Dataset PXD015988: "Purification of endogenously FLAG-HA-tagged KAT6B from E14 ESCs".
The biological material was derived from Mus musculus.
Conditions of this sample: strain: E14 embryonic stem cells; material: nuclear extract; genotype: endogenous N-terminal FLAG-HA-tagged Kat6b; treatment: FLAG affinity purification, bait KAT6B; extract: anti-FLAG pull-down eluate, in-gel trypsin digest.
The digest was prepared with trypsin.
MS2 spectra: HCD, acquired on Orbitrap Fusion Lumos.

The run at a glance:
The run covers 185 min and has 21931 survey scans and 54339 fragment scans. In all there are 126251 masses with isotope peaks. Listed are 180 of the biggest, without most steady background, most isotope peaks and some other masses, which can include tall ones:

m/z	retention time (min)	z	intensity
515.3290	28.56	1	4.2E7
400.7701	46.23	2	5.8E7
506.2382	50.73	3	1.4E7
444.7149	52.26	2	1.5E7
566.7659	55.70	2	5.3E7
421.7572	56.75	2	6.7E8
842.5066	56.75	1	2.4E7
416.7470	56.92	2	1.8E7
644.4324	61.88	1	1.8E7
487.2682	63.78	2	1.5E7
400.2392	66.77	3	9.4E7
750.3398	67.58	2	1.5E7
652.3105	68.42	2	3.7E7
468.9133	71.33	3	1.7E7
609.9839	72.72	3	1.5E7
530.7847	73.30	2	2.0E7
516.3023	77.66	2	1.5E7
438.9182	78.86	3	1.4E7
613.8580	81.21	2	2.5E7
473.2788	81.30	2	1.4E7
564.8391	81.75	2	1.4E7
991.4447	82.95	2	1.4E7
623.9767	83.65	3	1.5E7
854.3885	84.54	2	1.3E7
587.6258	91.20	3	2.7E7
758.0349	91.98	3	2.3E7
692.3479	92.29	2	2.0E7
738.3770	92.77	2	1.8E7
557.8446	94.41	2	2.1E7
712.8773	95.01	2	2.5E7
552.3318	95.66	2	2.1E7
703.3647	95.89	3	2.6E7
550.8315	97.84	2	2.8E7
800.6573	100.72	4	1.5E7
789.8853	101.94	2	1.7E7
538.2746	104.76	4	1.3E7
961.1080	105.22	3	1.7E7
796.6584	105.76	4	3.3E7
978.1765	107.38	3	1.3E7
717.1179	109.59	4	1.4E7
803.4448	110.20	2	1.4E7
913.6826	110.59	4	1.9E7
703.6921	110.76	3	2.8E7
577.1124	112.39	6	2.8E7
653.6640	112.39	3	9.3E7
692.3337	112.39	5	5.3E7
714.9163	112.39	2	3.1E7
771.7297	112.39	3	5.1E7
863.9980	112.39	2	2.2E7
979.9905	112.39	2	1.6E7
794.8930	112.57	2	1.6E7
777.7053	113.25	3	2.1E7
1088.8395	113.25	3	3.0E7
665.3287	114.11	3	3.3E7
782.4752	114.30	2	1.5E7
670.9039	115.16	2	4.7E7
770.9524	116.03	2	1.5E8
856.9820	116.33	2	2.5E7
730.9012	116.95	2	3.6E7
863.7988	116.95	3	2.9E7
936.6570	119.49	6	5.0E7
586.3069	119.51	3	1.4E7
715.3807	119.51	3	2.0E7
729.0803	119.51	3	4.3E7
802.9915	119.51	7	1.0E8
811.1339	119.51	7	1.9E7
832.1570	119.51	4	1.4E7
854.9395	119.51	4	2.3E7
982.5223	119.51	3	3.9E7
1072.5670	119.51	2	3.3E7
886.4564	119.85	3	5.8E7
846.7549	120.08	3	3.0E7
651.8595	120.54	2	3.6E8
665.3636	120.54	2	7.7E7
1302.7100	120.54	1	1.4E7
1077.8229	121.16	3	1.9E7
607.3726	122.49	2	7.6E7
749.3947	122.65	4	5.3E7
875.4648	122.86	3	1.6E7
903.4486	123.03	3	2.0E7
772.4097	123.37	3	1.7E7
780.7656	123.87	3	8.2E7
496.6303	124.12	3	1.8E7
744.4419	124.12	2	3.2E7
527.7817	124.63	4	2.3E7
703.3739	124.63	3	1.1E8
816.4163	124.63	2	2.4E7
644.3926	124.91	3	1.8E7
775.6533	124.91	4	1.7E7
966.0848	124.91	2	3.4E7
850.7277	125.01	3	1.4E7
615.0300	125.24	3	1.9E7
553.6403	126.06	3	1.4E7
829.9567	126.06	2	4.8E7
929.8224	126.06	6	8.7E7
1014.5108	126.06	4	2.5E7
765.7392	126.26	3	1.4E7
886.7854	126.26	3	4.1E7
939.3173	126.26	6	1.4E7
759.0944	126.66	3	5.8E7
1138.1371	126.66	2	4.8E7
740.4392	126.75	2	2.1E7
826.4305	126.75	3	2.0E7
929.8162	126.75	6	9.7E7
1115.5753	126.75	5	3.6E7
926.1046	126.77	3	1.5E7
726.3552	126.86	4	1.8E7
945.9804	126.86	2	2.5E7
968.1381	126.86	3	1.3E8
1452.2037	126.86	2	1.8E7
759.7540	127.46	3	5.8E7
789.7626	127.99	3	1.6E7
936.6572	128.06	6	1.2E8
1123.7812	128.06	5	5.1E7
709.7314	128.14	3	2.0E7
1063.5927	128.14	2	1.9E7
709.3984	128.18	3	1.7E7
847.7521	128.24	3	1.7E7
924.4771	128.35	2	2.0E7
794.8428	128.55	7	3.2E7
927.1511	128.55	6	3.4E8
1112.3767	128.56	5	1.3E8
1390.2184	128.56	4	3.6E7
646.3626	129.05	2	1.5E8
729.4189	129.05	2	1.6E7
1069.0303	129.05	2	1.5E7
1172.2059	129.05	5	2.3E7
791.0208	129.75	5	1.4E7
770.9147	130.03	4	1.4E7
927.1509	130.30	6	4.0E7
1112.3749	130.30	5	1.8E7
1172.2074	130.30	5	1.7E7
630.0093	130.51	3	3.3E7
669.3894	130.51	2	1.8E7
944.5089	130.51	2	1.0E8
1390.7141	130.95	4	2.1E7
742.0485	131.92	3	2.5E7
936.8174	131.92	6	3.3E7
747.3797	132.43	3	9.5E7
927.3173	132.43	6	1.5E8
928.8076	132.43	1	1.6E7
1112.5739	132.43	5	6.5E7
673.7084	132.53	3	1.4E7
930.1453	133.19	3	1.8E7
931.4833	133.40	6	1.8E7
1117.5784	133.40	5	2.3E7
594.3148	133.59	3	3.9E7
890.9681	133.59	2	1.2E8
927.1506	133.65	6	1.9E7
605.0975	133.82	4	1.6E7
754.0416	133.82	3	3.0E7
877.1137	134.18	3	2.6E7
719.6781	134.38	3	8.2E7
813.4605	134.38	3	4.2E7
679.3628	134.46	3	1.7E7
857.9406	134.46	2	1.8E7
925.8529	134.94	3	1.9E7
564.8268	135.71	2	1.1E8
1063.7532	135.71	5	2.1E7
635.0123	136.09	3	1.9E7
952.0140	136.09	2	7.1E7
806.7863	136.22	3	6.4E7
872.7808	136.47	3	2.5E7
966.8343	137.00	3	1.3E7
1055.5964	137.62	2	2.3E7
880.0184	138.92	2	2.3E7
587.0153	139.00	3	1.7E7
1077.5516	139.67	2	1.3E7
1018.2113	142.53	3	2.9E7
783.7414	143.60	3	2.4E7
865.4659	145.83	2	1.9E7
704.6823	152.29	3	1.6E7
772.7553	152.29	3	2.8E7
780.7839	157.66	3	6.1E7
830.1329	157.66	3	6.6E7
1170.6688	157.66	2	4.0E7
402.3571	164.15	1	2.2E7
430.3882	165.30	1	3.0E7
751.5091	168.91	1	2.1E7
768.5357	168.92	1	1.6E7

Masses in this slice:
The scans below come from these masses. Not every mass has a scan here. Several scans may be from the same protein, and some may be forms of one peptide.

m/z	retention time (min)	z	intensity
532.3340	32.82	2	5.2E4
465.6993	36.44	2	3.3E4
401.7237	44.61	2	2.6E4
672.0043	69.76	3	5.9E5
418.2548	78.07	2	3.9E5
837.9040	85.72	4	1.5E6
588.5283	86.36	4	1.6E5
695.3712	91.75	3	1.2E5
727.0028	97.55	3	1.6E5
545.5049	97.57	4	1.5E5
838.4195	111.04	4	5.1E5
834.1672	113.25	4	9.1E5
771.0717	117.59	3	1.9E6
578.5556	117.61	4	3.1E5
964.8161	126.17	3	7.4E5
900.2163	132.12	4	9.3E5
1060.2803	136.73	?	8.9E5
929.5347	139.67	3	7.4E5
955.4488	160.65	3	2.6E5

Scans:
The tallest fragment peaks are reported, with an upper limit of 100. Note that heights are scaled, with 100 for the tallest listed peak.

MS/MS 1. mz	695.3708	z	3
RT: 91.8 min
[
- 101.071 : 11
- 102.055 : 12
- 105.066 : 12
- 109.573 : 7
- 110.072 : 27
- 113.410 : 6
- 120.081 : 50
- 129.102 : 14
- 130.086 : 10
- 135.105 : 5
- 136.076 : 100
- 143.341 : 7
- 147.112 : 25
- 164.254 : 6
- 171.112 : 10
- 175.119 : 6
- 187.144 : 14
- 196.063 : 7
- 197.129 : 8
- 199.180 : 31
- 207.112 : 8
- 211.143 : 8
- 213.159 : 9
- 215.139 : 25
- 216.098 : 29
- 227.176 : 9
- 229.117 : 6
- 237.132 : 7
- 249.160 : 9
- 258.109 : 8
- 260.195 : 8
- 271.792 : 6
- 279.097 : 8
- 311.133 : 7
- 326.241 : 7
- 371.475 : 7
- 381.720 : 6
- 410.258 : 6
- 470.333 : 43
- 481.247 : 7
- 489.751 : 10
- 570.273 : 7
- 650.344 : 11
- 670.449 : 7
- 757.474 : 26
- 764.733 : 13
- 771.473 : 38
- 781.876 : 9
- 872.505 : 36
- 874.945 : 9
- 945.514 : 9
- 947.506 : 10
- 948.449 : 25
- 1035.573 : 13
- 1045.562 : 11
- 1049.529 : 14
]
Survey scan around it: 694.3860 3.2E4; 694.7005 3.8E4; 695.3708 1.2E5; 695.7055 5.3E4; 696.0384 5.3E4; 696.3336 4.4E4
Assignments: 147.112 (y1+) | 260.195 (y2+) | 187.144 (y3++) | 470.333 (y4+) | 670.449 (y6+) | 757.474 (y7+) | 872.505 (y8+) | 1035.573 (y9+) | 216.098 (b2+) | 489.751 (b9++) | 1049.529 (b10+) | 129.102 (y1-H2O+) | 130.086 (y1-NH3+) | 481.247 (b9-NH3++) | 171.112 (VA internal) | 199.180 (LI-CO internal) | 211.143 (LP internal) | 227.176 (LI internal) | 237.132 (VH internal) | 258.109 (QE internal) | 279.097 (YD internal) | 101.071 (immonium Q) | 102.055 (immonium E) | 110.072 (immonium H) | 136.076 (immonium Y)
Ranking: {"SQVVHVAQEAYDSSLPLIK": "99%"}
From: Serine/threonine-protein kinase MRCK beta (Cdc42bpb, Q7TT50)

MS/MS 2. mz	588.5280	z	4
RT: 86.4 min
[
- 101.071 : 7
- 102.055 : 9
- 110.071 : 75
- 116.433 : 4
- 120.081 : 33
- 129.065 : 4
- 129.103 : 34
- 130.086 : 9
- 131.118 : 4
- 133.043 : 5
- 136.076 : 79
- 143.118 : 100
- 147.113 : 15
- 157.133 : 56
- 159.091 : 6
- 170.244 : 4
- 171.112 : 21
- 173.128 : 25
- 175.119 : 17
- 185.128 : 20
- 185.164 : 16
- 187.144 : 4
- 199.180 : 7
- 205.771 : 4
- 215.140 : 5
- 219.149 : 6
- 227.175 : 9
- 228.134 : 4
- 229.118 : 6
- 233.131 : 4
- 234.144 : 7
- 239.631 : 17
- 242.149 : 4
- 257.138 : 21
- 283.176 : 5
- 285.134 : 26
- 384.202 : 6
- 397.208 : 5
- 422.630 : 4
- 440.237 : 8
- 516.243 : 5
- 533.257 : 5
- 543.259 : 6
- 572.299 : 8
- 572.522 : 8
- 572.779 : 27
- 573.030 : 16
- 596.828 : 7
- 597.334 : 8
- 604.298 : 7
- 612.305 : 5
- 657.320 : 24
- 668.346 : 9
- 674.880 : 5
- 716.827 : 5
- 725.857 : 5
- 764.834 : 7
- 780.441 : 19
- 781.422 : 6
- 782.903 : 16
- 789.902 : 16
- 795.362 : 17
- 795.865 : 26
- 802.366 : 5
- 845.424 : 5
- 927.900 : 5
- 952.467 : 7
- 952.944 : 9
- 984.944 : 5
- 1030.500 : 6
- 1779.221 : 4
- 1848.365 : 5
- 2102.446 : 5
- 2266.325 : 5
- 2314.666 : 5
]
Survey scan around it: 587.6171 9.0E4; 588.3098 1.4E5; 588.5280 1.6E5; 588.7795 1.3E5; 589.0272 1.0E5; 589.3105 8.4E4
Assignments: 175.119 (y1+) | 239.631 (y3++) | 604.298 (y9++) | 668.346 (y10++) | 725.857 (y11++) | 927.900 (y14++) | 285.134 (b2+) | 384.202 (b3+) | 612.305 (b5+) | 572.299 (y9-CH4SO++) | 257.138 (a2+) | 101.071 (immonium Q) | 102.055 (immonium E) | 110.071 (immonium H) | 120.081 (immonium F) | 133.043 (immonium C(cam))
Ranking: {"HFVLDEC(+57.02)DKMLEQLDM(+15.99)RR": "90%", "HFVLDEC(+57.02)DKM(+15.99)LEQLDMRR": "5%"}
Same sequence; the site is what is uncertain.
From: ATP-dependent RNA helicase DDX39A (Ddx39a, Q8VDW0)

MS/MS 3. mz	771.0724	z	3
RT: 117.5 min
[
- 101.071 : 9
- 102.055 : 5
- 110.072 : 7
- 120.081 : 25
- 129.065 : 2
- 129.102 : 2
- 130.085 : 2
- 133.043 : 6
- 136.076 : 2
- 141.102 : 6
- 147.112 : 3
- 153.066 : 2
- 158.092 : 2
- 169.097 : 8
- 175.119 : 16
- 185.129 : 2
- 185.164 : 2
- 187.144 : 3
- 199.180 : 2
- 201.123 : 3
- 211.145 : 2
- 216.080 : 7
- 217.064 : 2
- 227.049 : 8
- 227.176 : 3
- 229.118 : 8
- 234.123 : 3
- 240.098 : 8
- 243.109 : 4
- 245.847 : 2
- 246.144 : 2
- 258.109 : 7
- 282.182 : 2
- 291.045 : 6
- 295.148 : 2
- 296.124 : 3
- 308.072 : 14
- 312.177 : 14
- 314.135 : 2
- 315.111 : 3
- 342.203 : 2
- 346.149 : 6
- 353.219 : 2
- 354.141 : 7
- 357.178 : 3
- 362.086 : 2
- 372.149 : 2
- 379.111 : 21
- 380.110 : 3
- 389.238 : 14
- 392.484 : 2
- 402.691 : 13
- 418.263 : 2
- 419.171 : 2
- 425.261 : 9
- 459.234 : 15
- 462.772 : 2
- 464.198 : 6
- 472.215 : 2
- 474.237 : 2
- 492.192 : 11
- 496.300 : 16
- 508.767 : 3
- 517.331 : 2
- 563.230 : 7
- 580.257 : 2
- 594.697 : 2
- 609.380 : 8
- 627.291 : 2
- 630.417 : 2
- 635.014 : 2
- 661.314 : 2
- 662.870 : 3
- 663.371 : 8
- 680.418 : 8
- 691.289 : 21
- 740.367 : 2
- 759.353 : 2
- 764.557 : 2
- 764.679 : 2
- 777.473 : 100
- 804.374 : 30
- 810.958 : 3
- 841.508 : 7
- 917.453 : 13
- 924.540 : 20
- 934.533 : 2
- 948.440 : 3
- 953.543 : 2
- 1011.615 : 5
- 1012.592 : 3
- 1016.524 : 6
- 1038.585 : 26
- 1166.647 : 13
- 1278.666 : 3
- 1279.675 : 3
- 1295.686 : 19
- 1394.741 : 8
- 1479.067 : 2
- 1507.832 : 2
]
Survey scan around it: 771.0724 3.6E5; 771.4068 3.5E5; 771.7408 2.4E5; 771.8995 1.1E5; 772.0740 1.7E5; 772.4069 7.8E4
Assignments: 175.119 (y1+) | 312.177 (y2+) | 425.261 (y3+) | 496.300 (y4+) | 609.380 (y5+) | 680.418 (y6+) | 777.473 (y7+) | 389.238 (y7++) | 924.540 (y8+) | 462.772 (y8++) | 1038.585 (y9+) | 1166.647 (y10+) | 1295.686 (y11+) | 1394.741 (y12+) | 1507.832 (y13+) | 810.958 (y14++) | 308.072 (b2+) | 379.111 (b3+) | 492.192 (b4+) | 563.230 (b5+) | 691.289 (b6+) | 804.374 (b7+) | 917.453 (b8+) | 1016.524 (b9+) | 158.092 (y1-NH3+) | 295.148 (y2-NH3+) | 1278.666 (y11-NH3+) | 315.111 (b3-CH4SO+) | 627.291 (b6-CH4SO+) | 133.043 (a1+) | 464.198 (a4+) | 141.102 (PA-CO internal) | 169.097 (PA internal) | 185.129 (AL internal) | 199.180 (LL-CO internal) | 201.123 (VE-CO internal) | 227.176 (LL internal) | 229.118 (VE internal) | 240.098 (EQ-H2O internal) | 243.109 (QN internal) | 258.109 (EQ internal) | 282.182 (PAI internal) | 342.203 (LVE internal) | 353.219 (PAIA internal) | 354.141 (EQN-H2O internal) | 357.178 (VEQ internal) | 372.149 (EQN internal) | 101.071 (immonium Q) | 102.055 (immonium E) | 110.072 (immonium H) | 120.081 (immonium F) | 1279.675 (y11-NH3+ iso1)
Ranking: {"C(+57.02)M(+15.99)ALAQLLVEQNFPAIAIHR": "99%"}
From: ATP-dependent RNA helicase DDX39A (Ddx39a, Q8VDW0)

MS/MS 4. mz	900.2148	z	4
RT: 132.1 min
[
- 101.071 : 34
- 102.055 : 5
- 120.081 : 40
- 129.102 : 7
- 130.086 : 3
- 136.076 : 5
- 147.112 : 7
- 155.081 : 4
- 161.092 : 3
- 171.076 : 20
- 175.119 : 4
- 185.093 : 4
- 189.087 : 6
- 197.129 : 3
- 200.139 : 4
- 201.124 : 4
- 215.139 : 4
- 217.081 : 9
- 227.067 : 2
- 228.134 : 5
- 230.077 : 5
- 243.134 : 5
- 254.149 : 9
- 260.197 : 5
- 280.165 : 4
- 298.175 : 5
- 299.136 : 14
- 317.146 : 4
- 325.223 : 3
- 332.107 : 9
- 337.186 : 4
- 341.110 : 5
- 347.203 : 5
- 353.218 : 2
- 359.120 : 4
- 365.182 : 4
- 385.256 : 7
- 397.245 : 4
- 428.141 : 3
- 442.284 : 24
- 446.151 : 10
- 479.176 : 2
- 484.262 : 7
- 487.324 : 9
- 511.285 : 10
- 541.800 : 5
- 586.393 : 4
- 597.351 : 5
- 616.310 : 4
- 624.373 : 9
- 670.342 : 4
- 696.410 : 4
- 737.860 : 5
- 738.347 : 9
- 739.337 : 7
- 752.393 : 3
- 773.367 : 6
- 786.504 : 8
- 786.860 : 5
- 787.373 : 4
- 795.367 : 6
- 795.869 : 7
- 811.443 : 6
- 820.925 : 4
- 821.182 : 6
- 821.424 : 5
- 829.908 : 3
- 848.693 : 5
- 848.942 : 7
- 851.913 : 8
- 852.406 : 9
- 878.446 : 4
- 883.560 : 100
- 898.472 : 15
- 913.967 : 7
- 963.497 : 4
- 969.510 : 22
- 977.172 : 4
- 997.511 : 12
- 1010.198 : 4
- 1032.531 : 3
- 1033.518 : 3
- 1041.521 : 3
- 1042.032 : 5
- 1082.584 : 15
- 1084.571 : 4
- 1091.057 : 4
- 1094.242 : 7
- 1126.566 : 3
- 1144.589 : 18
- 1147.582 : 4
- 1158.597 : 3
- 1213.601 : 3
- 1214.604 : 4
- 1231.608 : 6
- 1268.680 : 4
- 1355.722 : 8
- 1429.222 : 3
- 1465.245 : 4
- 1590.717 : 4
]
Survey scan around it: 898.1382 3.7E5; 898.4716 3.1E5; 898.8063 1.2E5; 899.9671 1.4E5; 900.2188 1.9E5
Assignments: 175.119 (y1+) | 347.203 (y3+) | 484.262 (y4+) | 597.351 (y5+) | 696.410 (y6+) | 811.443 (y7+) | 898.472 (y8+) | 969.510 (y9+) | 1082.584 (y10+) | 541.800 (y10++) | 1268.680 (y12+) | 1355.722 (y13+) | 1465.245 (y27++) | 977.172 (y27+++) | 1010.198 (y28+++) | 821.182 (y31++++) | 189.087 (b2+) | 317.146 (b3+) | 171.076 (b2-H2O+) | 299.136 (b3-H2O+) | 161.092 (a2+) | 254.149 (PGV internal) | 353.218 (PGVV internal) | 511.285 (PGVVAS internal) | 101.071 (immonium Q) | 102.055 (immonium E) | 120.081 (immonium F)
Ranking: {"STQPGVVASQ(+0.98)VLDLRDEEFAVSSVLASDVIHATR": "30%"}
From: Serine/threonine-protein kinase MRCK beta (Cdc42bpb, Q7TT50), if the peptide is right

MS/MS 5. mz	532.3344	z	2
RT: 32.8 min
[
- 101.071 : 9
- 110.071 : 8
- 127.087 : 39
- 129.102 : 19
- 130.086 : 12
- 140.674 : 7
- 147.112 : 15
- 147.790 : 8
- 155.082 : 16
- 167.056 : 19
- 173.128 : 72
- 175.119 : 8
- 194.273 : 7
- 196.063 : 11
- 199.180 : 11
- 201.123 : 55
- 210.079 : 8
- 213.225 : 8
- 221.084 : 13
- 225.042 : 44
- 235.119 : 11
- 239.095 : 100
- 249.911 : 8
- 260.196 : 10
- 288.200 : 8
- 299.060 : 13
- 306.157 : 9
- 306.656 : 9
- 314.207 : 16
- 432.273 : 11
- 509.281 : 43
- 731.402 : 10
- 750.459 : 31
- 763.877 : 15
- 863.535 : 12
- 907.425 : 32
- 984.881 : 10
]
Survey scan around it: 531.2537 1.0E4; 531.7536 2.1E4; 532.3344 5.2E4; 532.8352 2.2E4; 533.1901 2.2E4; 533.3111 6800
Assignments: 147.112 (y1+) | 509.281 (y4+) | 750.459 (y6+) | 863.535 (y7+) | 432.273 (y7++) | 201.123 (b2+) | 314.207 (b3+) | 129.102 (y1-H2O+) | 130.086 (y1-NH3+) | 173.128 (a2+) | 101.071 (immonium Q) | 110.071 (immonium H)
Ranking: {"SLLLKPHQK": "98%"}
From: Serine/threonine-protein kinase PLK1 (Plk1, Q07832)

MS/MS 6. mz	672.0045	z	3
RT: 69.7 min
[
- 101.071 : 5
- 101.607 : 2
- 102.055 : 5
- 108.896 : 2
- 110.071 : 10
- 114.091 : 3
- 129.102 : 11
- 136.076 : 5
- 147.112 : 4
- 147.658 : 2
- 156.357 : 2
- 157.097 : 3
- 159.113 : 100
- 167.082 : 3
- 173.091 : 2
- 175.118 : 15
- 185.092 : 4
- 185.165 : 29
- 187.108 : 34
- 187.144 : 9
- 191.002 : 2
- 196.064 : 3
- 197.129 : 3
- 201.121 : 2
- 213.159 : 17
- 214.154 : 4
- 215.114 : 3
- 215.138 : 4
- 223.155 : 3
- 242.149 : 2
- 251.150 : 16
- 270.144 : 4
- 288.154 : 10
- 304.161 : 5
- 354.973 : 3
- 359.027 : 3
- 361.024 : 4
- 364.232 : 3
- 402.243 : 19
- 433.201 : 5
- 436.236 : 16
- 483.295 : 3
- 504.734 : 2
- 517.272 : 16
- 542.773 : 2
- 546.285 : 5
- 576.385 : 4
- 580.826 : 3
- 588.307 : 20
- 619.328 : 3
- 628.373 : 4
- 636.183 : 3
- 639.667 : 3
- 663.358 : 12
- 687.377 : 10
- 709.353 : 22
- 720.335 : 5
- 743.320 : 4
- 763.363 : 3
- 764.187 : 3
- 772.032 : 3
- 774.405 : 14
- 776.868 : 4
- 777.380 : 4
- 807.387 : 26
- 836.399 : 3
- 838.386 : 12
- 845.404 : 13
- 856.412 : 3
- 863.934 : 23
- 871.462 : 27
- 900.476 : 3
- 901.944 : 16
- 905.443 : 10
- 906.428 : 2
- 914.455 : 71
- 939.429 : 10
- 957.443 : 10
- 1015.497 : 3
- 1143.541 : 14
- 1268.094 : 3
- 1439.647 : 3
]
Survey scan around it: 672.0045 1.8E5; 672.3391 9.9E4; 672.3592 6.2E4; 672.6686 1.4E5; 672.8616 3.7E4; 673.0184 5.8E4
Assignments: 175.118 (y1+) | 402.243 (y4+) | 517.272 (y5+) | 588.307 (y6+) | 687.377 (y7+) | 774.405 (y8+) | 871.462 (y9+) | 436.236 (y9++) | 807.387 (y15++) | 863.934 (y16++) | 914.455 (y17++) | 187.108 (b2+) | 288.154 (b3+) | 628.373 (b6+) | 1143.541 (b10+) | 215.114 (y2-NH3+) | 763.363 (y14-NH3++) | 905.443 (y17-H2O++) | 270.144 (b3-H2O+) | 159.113 (a2+) | 129.102 (VG-CO internal) | 157.097 (VG internal) | 167.082 (PS-H2O internal) | 185.092 (PS internal) | 187.144 (TL-CO internal) | 197.129 (TL-H2O internal) | 201.121 (VT internal) | 215.138 (TL internal) | 102.055 (immonium E)
Ranking: {"SVTLARPC(+57.02)EEPSVADAVGR": "99%"}
From: ATP-dependent RNA helicase DDX54 (Ddx54, Q8K4L0)

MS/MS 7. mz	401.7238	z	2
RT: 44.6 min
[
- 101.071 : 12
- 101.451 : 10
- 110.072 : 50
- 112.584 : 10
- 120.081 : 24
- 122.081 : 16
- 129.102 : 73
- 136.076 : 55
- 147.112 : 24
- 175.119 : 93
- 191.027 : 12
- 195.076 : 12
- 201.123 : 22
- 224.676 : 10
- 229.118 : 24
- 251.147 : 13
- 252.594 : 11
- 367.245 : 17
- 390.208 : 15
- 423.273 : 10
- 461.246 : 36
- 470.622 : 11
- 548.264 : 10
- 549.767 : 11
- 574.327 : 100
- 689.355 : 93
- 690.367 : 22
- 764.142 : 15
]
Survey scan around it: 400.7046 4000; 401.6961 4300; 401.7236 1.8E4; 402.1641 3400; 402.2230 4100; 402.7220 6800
Assignments: 175.119 (y1+) | 390.208 (y3+) | 461.246 (y4+) | 574.327 (y5+) | 689.355 (y6+) | 229.118 (b2+) | 201.123 (a2+)
Ranking: {"IDIANTR": "95%"}
From: Synaptosomal-associated protein 23 (Snap23, O09044)

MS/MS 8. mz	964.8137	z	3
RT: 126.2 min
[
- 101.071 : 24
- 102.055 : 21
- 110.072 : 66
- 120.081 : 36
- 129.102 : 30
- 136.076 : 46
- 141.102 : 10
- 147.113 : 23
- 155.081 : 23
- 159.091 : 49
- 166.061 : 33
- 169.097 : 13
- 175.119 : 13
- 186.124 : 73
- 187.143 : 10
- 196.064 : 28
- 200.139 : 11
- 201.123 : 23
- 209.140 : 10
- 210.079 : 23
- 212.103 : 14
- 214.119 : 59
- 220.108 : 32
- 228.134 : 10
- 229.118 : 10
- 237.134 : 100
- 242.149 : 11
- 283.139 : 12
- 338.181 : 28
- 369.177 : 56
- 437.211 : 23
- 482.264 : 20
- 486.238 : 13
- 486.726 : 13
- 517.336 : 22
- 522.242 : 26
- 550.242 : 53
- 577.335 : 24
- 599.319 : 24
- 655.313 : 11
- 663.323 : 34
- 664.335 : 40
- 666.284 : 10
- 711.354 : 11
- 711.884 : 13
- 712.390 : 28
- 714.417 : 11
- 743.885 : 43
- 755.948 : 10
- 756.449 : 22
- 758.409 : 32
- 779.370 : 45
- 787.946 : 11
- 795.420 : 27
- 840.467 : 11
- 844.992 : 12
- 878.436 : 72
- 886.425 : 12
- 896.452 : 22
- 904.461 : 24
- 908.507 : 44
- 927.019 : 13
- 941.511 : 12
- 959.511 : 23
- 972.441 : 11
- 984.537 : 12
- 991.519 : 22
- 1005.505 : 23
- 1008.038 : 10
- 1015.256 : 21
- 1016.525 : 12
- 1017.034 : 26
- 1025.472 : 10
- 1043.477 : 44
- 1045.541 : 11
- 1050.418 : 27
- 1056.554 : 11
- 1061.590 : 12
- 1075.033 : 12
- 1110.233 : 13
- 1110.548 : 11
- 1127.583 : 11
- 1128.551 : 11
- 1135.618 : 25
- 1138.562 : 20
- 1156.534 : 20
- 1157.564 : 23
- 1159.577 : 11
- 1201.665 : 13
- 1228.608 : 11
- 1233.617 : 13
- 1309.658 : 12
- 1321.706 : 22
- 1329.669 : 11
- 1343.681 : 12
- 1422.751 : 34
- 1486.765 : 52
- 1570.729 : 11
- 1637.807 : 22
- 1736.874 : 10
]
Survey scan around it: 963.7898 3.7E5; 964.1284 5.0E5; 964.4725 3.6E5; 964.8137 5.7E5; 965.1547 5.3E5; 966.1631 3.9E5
Assignments: no ion series assigned
Ranking: no reliable match

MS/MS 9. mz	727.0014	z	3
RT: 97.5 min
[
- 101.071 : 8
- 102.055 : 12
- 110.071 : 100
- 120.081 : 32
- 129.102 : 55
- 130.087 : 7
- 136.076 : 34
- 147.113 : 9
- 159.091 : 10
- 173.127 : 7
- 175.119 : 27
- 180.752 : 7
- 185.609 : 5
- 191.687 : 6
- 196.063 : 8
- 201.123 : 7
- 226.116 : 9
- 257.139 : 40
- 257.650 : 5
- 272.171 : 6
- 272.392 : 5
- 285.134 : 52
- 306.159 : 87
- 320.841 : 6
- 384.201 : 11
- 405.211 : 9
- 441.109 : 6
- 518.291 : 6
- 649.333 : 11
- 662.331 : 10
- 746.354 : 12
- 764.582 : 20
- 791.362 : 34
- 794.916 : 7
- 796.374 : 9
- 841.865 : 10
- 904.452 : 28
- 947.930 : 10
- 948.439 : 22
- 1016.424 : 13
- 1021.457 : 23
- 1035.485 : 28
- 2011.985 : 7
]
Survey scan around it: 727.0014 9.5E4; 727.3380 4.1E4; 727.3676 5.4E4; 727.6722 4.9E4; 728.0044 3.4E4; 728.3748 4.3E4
Against scan 2, the neutral mass is about 172.10 Da lighter. Recurring here: scan 2's b2+, b3+ and y1+. Shifted by that mass, divided by the ion's charge: scan 2's y14++ to 841.865 (y13++ here).
Assignments: 175.119 (y1+) | 306.159 (y2+) | 662.331 (y5+) | 791.362 (y6+) | 904.452 (y7+) | 1035.485 (y8+) | 841.865 (y13++) | 947.930 (y15++) | 1021.457 (y16++) | 285.134 (b2+) | 384.201 (b3+) | 1016.424 (b8+) | 257.139 (a2+) | 101.071 (immonium Q) | 102.055 (immonium E) | 110.071 (immonium H) | 120.081 (immonium F) | 948.439 (y15++ iso1)
Ranking: {"HFVLDEC(+57.02)DKMLEQLDMR": "99%"}
From: ATP-dependent RNA helicase DDX39A (Ddx39a, Q8VDW0)

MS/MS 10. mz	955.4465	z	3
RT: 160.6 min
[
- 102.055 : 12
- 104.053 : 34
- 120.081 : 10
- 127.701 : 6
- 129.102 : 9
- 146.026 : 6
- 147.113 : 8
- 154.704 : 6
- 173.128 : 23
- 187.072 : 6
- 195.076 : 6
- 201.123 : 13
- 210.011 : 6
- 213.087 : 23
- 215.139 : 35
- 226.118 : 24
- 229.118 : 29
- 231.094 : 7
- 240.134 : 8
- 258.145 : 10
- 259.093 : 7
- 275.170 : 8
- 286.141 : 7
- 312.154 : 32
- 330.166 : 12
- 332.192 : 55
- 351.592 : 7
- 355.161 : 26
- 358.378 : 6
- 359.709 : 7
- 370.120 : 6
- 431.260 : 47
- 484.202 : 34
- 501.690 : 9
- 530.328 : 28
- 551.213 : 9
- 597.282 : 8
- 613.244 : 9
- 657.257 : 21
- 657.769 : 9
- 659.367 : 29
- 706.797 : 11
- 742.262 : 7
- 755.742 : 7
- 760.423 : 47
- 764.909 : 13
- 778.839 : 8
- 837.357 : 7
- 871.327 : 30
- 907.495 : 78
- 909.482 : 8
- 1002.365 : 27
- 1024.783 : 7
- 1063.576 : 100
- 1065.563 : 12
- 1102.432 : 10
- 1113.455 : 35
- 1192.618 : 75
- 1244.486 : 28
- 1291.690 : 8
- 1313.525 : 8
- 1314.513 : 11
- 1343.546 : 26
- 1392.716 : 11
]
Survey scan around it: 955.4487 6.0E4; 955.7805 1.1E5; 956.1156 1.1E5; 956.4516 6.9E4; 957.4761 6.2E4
Assignments: 147.113 (y1+) | 275.170 (y2+) | 332.192 (y3+) | 431.260 (y4+) | 530.328 (y5+) | 659.367 (y6+) | 760.423 (y7+) | 907.495 (y8+) | 1063.576 (y10+) | 1192.618 (y11+) | 1291.690 (y12+) | 1392.716 (y13+) | 597.282 (b5+) | 1113.455 (b9+) | 1244.486 (b10+) | 1343.546 (b11+) | 129.102 (y1-H2O+) | 258.145 (y2-NH3+) | 837.357 (b7-H2O+) | 102.055 (a1+) | 215.139 (a2+) | 173.128 (TV-CO internal) | 187.072 (EG internal) | 201.123 (TV internal) | 226.118 (PQ internal) | 229.118 (VE internal) | 259.093 (EE internal) | 286.141 (VEG internal) | 312.154 (VET-H2O internal) | 330.166 (VET internal) | 355.161 (PQE internal) | 484.202 (PQEE internal) | 613.244 (PQEEE internal) | 104.053 (immonium M) | 120.081 (immonium F)
Ranking: {"ELPQEEEEEMVETVEGVFTEVVGQK": "99%"}
From: ATP-dependent RNA helicase DDX54 (Ddx54, Q8K4L0)

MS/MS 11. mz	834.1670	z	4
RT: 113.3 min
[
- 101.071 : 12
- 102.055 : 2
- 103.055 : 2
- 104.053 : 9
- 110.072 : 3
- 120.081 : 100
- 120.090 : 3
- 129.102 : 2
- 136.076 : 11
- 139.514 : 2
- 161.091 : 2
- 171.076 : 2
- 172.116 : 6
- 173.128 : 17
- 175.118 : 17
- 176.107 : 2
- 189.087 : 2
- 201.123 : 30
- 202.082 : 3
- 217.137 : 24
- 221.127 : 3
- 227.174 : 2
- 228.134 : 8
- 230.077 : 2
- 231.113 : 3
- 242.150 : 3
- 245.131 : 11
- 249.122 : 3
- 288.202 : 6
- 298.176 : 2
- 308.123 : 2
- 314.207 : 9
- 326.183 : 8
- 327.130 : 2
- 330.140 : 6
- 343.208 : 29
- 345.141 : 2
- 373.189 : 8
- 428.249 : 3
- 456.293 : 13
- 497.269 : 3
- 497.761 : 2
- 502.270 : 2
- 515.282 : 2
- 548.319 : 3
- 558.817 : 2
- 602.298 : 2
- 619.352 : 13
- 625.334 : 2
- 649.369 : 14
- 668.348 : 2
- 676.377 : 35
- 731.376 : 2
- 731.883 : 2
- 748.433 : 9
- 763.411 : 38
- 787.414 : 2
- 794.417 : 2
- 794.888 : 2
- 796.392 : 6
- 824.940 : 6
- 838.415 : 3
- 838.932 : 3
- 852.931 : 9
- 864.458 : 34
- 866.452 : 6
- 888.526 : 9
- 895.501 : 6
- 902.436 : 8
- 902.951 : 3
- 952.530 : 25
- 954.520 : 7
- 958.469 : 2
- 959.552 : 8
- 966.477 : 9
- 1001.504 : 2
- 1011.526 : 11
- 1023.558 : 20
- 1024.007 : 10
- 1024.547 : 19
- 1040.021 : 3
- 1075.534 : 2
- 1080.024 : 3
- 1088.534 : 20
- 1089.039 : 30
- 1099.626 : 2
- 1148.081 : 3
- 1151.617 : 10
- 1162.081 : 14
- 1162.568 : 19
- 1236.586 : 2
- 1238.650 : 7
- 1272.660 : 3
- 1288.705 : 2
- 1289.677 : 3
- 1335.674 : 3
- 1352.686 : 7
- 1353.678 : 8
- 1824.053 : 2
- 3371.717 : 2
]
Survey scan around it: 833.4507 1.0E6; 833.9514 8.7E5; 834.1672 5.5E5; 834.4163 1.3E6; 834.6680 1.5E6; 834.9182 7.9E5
Assignments: 175.118 (y1+) | 343.208 (y3+) | 456.293 (y4+) | 619.352 (y5+) | 676.377 (y6+) | 763.411 (y7+) | 864.458 (y8+) | 1011.526 (y9+) | 1238.650 (y21++) | 245.131 (b2+) | 373.189 (b3+) | 731.883 (b13++) | 796.392 (b14++) | 852.931 (b15++) | 1024.007 (b18++) | 1088.534 (b19++) | 1162.081 (b20++) | 326.183 (y3-NH3+) | 497.269 (y9-H2O++) | 497.761 (y9-NH3++) | 1080.024 (b19-NH3++) | 217.137 (a2+) | 161.091 (TS-CO internal) | 171.076 (TS-H2O internal) | 189.087 (TS internal) | 202.082 (ND-CO internal) | 221.127 (FT-CO internal) | 227.174 (LL internal) | 228.134 (LN internal) | 230.077 (ND internal) | 231.113 (FT-H2O internal) | 242.150 (LQ internal) | 249.122 (FT internal) | 308.123 (SGY internal) | 327.130 (QTD-H2O internal) | 345.141 (QTD internal) | 101.071 (immonium Q) | 102.055 (immonium E) | 104.053 (immonium M) | 110.072 (immonium H) | 120.081 (immonium F) | 136.076 (immonium Y) | 1089.039 (b19++ iso1)
Ranking: {"MLQTDPTARPTIHELLNDEFFTSGYIPAR": "99%"}
From: Serine/threonine-protein kinase PLK1 (Plk1, Q07832)
Likely co-fragmented peptide: SLINSQAGFVTM(+15.99)ILR, 2+, precursor 833.45. Ions: 201.123 (b2+) | 288.202 (y2+) | 314.207 (b3+) | 428.249 (b4+) | 515.282 (b5+) | 548.319 (y4+) | 649.369 (y5+) | 748.433 (y6+) | 895.501 (y7+) | 952.530 (y8+) | 1023.558 (y9+) | 1151.617 (y10+)

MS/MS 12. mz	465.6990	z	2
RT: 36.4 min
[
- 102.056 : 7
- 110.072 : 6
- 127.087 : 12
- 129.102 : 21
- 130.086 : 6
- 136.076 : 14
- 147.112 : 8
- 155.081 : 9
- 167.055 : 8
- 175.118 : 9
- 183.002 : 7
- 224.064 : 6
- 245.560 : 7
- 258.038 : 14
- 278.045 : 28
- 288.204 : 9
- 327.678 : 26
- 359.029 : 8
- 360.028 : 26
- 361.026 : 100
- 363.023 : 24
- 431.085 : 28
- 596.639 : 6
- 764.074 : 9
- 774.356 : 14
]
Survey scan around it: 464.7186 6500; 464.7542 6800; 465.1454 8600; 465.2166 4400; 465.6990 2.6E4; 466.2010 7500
Assignments: no ion series assigned
Ranking: not identified

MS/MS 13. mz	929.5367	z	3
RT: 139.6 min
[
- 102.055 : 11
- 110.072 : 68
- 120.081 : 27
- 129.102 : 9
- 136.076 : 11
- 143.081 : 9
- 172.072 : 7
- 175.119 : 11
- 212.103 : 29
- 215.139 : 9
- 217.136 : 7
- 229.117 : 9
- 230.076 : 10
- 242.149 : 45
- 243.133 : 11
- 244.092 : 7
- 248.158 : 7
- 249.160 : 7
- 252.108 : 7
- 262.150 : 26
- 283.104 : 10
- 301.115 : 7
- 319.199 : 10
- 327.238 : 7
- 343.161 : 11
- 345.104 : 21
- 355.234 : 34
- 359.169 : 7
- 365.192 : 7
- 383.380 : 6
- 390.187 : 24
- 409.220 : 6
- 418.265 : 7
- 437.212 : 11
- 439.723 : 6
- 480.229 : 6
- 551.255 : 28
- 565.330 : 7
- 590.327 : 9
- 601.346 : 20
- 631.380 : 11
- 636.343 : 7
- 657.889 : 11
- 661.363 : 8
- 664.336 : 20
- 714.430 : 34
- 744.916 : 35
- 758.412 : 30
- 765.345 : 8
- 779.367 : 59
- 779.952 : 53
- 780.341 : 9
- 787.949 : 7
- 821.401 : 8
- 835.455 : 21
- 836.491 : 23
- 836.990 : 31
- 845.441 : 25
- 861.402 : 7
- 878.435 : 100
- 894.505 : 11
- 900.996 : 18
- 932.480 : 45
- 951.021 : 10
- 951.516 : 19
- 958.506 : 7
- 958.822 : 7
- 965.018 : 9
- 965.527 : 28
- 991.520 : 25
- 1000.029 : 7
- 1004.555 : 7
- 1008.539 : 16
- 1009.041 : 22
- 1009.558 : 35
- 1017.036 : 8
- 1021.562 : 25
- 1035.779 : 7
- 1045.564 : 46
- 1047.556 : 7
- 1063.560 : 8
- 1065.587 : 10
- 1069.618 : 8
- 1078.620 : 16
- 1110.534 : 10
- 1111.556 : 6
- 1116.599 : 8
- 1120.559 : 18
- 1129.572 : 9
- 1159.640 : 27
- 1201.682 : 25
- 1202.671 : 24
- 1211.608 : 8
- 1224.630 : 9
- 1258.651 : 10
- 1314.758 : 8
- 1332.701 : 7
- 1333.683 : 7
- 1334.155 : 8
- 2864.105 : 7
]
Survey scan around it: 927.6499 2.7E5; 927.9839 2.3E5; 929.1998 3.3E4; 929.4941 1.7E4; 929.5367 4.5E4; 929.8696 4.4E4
Assignments: 248.158 (y2+) | 319.199 (y3+) | 418.265 (y4+) | 565.330 (y5+) | 1332.701 (y12+) | 744.916 (y13++) | 900.996 (y16++) | 965.018 (y17++) | 1021.562 (y18++) | 1159.640 (y20++) | 143.081 (b2+) | 242.149 (b3+) | 355.234 (b4+) | 631.380 (b6+) | 129.102 (y1-H2O+) | 835.455 (y15-NH3++) | 1069.618 (y19-NH3++) | 327.238 (a4+) | 120.081 (immonium F) | 136.076 (immonium Y) | 965.527 (y17++ iso1)
Ranking: {"AAVLLYLLQNVVRPQDQTVVFVATK picked at isotope +1": "99%"}
From: ATP-dependent RNA helicase DDX54 (Ddx54, Q8K4L0)

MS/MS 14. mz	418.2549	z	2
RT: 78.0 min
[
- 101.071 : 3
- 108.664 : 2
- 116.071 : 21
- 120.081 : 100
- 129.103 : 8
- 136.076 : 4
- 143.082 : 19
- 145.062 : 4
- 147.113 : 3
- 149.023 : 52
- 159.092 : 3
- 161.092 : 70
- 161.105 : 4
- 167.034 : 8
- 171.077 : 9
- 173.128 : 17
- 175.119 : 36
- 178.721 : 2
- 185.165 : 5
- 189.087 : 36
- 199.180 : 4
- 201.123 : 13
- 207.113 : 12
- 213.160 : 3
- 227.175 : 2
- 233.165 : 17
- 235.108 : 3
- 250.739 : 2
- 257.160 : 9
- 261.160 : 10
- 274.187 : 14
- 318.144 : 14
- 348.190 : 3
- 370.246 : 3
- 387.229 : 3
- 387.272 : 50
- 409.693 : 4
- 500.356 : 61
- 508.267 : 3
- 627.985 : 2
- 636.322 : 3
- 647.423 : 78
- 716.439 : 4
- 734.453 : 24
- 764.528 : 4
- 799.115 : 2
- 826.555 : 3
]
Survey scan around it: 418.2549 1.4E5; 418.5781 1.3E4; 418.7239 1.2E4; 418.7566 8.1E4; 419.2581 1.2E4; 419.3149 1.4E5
Assignments: 175.119 (y1+) | 274.187 (y2+) | 387.272 (y3+) | 500.356 (y4+) | 647.423 (y5+) | 734.453 (y6+) | 189.087 (b2+) | 257.160 (y2-NH3+) | 370.246 (y3-NH3+) | 716.439 (y6-H2O+) | 171.077 (b2-H2O+) | 318.144 (b3-H2O+) | 161.092 (a2+) | 185.165 (LV-CO internal) | 199.180 (LL-CO internal) | 207.113 (SF-CO internal) | 213.160 (LV internal) | 227.175 (LL internal) | 233.165 (FL-CO internal) | 235.108 (SF internal) | 261.160 (FL internal) | 348.190 (SFL internal) | 120.081 (immonium F)
Ranking: {"TSFLLVR": "99%"}
From: ATP-dependent RNA helicase DDX54 (Ddx54, Q8K4L0)

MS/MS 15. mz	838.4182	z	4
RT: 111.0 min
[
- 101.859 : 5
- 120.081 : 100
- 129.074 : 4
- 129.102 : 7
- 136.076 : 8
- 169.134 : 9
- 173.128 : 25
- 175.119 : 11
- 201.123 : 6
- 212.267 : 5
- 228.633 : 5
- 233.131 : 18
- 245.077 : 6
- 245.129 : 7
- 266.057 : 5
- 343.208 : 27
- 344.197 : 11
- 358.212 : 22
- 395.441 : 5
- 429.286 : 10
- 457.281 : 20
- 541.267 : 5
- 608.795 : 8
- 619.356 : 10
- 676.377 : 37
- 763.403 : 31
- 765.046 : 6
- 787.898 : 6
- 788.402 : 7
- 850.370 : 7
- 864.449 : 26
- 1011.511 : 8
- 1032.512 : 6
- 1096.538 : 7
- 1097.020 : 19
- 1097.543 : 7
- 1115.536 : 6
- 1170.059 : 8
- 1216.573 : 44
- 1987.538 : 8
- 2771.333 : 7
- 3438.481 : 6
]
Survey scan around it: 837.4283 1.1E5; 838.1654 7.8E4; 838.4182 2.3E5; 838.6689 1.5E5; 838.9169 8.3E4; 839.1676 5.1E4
Assignments: 175.119 (y1+) | 343.208 (y3+) | 619.356 (y5+) | 676.377 (y6+) | 763.403 (y7+) | 864.449 (y8+) | 1011.511 (y9+) | 1096.538 (b19++) | 1170.059 (b20++) | 233.131 (a2+) | 245.077 (DE internal) | 120.081 (immonium F) | 136.076 (immonium Y)
Ranking: {"M(+15.99)LQTDPTARPTIHELLNDEFFTSGYIPAR picked at isotope +1": "75%", "MLQTDPTARPTIH(+15.99)ELLNDEFFTSGYIPAR picked at isotope +1": "5%"}
Same sequence; the site is what is uncertain.
From: Serine/threonine-protein kinase PLK1 (Plk1, Q07832), if the peptide is right

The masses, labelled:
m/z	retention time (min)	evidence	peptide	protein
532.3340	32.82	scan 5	SLLLKPHQK	Plk1
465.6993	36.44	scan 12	unknown	-
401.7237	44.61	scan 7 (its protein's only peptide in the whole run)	IDIANTR	Snap23 (rests on one peptide)
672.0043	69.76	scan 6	SVTLARPC(+57.02)EEPSVADAVGR	Ddx54
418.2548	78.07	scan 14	TSFLLVR	Ddx54
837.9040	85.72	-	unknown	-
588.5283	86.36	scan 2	HFVLDEC(+57.02)DKMLEQLDM(+15.99)RR (site uncertain)	Ddx39a
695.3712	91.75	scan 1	SQVVHVAQEAYDSSLPLIK	Cdc42bpb
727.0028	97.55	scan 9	HFVLDEC(+57.02)DKMLEQLDMR	Ddx39a
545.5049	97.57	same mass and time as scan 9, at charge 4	HFVLDEC(+57.02)DKMLEQLDMR	Ddx39a
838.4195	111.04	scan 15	M(+15.99)LQTDPTARPTIHELLNDEFFTSGYIPAR picked at isotope +1 (uncertain)	Plk1, if the peptide is right
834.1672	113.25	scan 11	MLQTDPTARPTIHELLNDEFFTSGYIPAR	Plk1
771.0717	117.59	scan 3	C(+57.02)M(+15.99)ALAQLLVEQNFPAIAIHR	Ddx39a
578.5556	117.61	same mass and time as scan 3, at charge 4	C(+57.02)M(+15.99)ALAQLLVEQNFPAIAIHR	Ddx39a
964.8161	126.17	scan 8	unknown	-
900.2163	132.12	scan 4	STQPGVVASQ(+0.98)VLDLRDEEFAVSSVLASDVIHATR (only a guess)	Cdc42bpb, if the peptide is right
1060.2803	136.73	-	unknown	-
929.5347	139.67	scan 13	AAVLLYLLQNVVRPQDQTVVFVATK picked at isotope +1	Ddx54
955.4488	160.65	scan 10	ELPQEEEEEMVETVEGVFTEVVGQK	Ddx54

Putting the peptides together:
- Scans 2, 3 and 9: 3 peptides of ATP-dependent RNA helicase DDX39A (Ddx39a, Q8VDW0). These scans cover residues 191-208 and 299-318 of its 427 residues.
- Scans 5 and 11: 2 peptides of Serine/threonine-protein kinase PLK1 (Plk1, Q07832). These scans cover residues 87-95 and 285-313 of its 603 residues. Scan 15 may belong here too.
- Scans 6, 10, 13 and 14: 4 peptides of ATP-dependent RNA helicase DDX54 (Ddx54, Q8K4L0). These scans cover residues 312-318, 323-347, 459-477 and 624-648 of its 874 residues.